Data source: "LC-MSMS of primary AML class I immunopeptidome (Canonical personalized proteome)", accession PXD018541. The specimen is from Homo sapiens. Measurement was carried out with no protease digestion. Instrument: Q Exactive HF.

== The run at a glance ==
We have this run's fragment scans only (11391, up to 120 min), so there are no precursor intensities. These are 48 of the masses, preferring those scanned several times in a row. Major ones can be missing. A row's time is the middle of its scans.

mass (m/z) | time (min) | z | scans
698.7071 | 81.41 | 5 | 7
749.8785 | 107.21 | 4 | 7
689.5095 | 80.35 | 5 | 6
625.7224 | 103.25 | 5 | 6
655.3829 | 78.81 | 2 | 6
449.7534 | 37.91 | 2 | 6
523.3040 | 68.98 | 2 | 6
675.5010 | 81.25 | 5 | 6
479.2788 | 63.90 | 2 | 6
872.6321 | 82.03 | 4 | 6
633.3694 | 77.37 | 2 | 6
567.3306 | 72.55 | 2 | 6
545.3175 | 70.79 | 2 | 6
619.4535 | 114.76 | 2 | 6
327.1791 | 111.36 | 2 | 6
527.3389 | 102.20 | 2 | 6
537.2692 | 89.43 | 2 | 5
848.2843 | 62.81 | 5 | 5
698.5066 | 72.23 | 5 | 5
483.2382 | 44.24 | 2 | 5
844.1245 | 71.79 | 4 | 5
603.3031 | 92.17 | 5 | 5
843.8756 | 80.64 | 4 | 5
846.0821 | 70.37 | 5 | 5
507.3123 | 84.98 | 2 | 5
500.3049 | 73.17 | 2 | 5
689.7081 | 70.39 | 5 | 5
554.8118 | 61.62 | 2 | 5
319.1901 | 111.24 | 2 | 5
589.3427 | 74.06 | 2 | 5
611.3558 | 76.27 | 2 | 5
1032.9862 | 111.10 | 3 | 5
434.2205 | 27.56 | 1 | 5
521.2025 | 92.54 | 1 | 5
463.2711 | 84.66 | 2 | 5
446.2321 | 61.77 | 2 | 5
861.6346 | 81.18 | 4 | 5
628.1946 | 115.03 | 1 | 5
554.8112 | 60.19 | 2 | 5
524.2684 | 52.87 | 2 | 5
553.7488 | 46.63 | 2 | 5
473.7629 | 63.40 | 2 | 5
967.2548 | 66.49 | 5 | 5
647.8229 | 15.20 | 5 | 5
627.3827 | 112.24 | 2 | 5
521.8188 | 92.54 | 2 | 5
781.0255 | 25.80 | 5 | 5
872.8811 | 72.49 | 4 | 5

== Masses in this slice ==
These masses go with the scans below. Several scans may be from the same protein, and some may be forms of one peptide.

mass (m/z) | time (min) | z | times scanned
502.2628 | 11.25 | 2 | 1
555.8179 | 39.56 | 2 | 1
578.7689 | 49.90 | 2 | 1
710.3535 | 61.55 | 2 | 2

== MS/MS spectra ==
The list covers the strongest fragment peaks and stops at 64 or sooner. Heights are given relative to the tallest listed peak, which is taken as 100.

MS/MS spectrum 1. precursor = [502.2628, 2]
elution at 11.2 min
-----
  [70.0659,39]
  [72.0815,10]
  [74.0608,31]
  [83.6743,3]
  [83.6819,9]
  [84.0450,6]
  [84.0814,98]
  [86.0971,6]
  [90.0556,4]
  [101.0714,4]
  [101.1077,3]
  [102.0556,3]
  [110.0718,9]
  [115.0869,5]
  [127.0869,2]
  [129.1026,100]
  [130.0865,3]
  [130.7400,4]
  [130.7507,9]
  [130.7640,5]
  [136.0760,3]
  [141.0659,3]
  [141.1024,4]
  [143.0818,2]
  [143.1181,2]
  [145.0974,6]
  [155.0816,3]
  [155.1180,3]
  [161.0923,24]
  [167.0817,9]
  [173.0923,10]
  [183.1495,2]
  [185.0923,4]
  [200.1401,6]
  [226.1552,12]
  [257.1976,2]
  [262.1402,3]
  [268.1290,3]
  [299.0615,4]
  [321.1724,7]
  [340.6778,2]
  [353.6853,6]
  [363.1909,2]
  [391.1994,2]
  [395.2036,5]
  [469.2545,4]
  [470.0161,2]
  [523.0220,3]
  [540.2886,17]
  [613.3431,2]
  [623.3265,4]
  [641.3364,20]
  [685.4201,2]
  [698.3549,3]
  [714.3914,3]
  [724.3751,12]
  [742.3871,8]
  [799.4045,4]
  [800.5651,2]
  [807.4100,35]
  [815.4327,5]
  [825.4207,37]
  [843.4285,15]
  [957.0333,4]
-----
Peak annotations: {"90.0556": "y1 +A", "161.0923": "y2 +A", "262.1402": "y3 +T", "363.1909": "y4 +T", "469.2545": "b5", "540.2886": "b6 +A", "641.3364": "b7 +T", "321.1724": "b7++", "742.3871": "b8 +T", "843.4285": "b9 +T", "143.0818": "y2-H2O", "623.3265": "b7-H2O", "724.3751": "b8-H2O", "825.4207": "b9-H2O", "613.3431": "a7", "714.3914": "a8", "815.4327": "a9", "70.0659": "Imm-P", "74.0608": "Imm-T"}
Interpretation: RPSGAATTTAA
Chance of being right: 99%
Source protein: E3 ubiquitin-protein ligase synoviolin (SYVN1, Q86TM6)

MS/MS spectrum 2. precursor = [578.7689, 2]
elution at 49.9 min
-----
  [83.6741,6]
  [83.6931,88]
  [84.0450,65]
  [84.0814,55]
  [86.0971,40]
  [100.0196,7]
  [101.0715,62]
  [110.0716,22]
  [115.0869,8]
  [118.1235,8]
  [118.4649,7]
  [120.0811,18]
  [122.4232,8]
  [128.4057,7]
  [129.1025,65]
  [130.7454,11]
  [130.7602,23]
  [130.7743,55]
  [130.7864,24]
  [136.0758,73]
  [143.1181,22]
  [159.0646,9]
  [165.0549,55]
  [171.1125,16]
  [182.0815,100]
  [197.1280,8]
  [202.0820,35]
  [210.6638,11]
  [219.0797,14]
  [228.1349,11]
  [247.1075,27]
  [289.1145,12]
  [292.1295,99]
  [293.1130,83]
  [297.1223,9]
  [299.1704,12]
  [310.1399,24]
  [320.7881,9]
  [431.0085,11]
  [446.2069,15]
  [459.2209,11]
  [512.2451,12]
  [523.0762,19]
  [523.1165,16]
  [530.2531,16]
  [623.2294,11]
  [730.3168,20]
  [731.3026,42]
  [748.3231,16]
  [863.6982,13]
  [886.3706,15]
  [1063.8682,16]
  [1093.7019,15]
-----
Peak annotations: {"182.0815": "y1 +Y", "310.1399": "y2 +Q", "202.0820": "b2 +SN", "289.1145": "b3 +S", "530.2531": "b5 +QL", "748.3231": "b7 +M[+15.9949]A", "292.1295": "y2-H2O", "293.1130": "y2-NH3", "512.2451": "b5-H2O", "730.3168": "b7-H2O", "731.3026": "b7-NH3", "299.1704": "AVQ internal", "446.2069": "M[+15.9949]AVQ internal", "84.0450": "Imm-Q-NH3", "86.0971": "Imm-L/I", "101.0715": "Imm-Q", "136.0758": "Imm-Y"}
Interpretation: SNSQLM[+15.9949]AVQY
Chance of being right: 99%
Source protein: Cyclic AMP-dependent transcription factor ATF-6 alpha (ATF6, P18850)

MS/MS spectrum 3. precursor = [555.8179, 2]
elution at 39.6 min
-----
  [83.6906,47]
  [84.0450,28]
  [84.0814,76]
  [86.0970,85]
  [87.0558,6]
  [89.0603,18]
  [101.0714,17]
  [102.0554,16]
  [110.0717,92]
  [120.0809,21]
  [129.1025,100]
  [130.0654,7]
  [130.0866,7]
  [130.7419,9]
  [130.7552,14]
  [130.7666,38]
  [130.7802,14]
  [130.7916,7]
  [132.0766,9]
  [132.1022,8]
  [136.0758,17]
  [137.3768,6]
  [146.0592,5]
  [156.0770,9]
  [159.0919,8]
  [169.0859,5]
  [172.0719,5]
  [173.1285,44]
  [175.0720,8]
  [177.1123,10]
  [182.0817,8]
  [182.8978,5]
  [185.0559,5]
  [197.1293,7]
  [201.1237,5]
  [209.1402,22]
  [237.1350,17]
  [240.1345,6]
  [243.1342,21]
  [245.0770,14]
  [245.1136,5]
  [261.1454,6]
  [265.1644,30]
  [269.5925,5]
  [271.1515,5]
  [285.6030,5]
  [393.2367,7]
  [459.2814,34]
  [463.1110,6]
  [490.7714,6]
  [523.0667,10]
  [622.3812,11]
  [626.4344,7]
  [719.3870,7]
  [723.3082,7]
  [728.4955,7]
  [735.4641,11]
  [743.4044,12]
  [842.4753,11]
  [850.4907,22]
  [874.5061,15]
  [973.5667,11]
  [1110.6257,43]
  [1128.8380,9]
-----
Peak annotations: {"132.1022": "y1 +L", "261.1454": "y2 +E", "874.5061": "y7", "973.5667": "y8 +V", "237.1350": "b2 +HV", "393.2367": "b3 +R", "622.3812": "b5 +TK", "735.4641": "b6 +L", "850.4907": "b7 +D", "243.1342": "y2-H2O", "209.1402": "a2", "1110.6257": "precursor", "84.0450": "Imm-E-H2O", "84.0814": "Imm-K-NH3", "86.0970": "Imm-L/I", "102.0554": "Imm-E", "110.0717": "Imm-H"}
Interpretation: HVRTKLDEL
Chance of being right: 99%
Source protein: Nucleobindin-2 (NUCB2, P80303) (or a close relative)

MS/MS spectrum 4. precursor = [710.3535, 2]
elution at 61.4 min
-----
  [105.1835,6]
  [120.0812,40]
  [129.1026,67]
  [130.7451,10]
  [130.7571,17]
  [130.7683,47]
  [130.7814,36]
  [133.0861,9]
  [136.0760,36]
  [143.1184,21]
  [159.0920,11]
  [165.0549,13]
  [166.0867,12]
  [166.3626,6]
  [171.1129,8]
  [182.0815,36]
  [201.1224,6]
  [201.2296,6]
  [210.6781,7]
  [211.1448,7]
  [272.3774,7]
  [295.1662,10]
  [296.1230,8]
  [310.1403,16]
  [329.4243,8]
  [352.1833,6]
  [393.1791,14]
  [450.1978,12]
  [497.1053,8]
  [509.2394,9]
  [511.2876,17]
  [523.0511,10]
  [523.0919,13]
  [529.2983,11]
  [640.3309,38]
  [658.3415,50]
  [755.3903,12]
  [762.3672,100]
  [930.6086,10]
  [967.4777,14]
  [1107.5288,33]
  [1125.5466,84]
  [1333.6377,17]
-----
Peak annotations: {"182.0815": "y1 +Y", "295.1662": "y2 +L", "352.1833": "y3 +G", "762.3672": "y7", "529.2983": "b5", "658.3415": "b6 +E", "755.3903": "b7 +P", "967.4777": "b9 +PD", "1125.5466": "b11 +TG", "511.2876": "b5-H2O", "640.3309": "b6-H2O", "1107.5288": "b11-H2O", "143.1184": "GL-CO internal", "171.1129": "GL internal", "310.1403": "PPD internal", "136.0760": "Imm-Y"}
Interpretation: ESAKIEPPDTGLY
Chance of being right: 99%
Source protein: Nucleobindin-2 (NUCB2, P80303)

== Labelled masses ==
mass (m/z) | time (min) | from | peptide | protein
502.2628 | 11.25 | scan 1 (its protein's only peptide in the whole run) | RPSGAATTTAA | SYVN1 (rests on one peptide)
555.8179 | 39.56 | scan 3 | HVRTKLDEL | NUCB2 (or a close relative)
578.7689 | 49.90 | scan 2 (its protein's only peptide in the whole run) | SNSQLM[+15.9949]AVQY | ATF6 (rests on one peptide)
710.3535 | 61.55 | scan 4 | ESAKIEPPDTGLY | NUCB2

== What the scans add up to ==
- Scans 3 and 4: 2 peptides of Nucleobindin-2 (NUCB2, P80303). These scans cover residues 41-53 and 98-106 of its 420 residues. 1 of the peptides could also come from a close relative.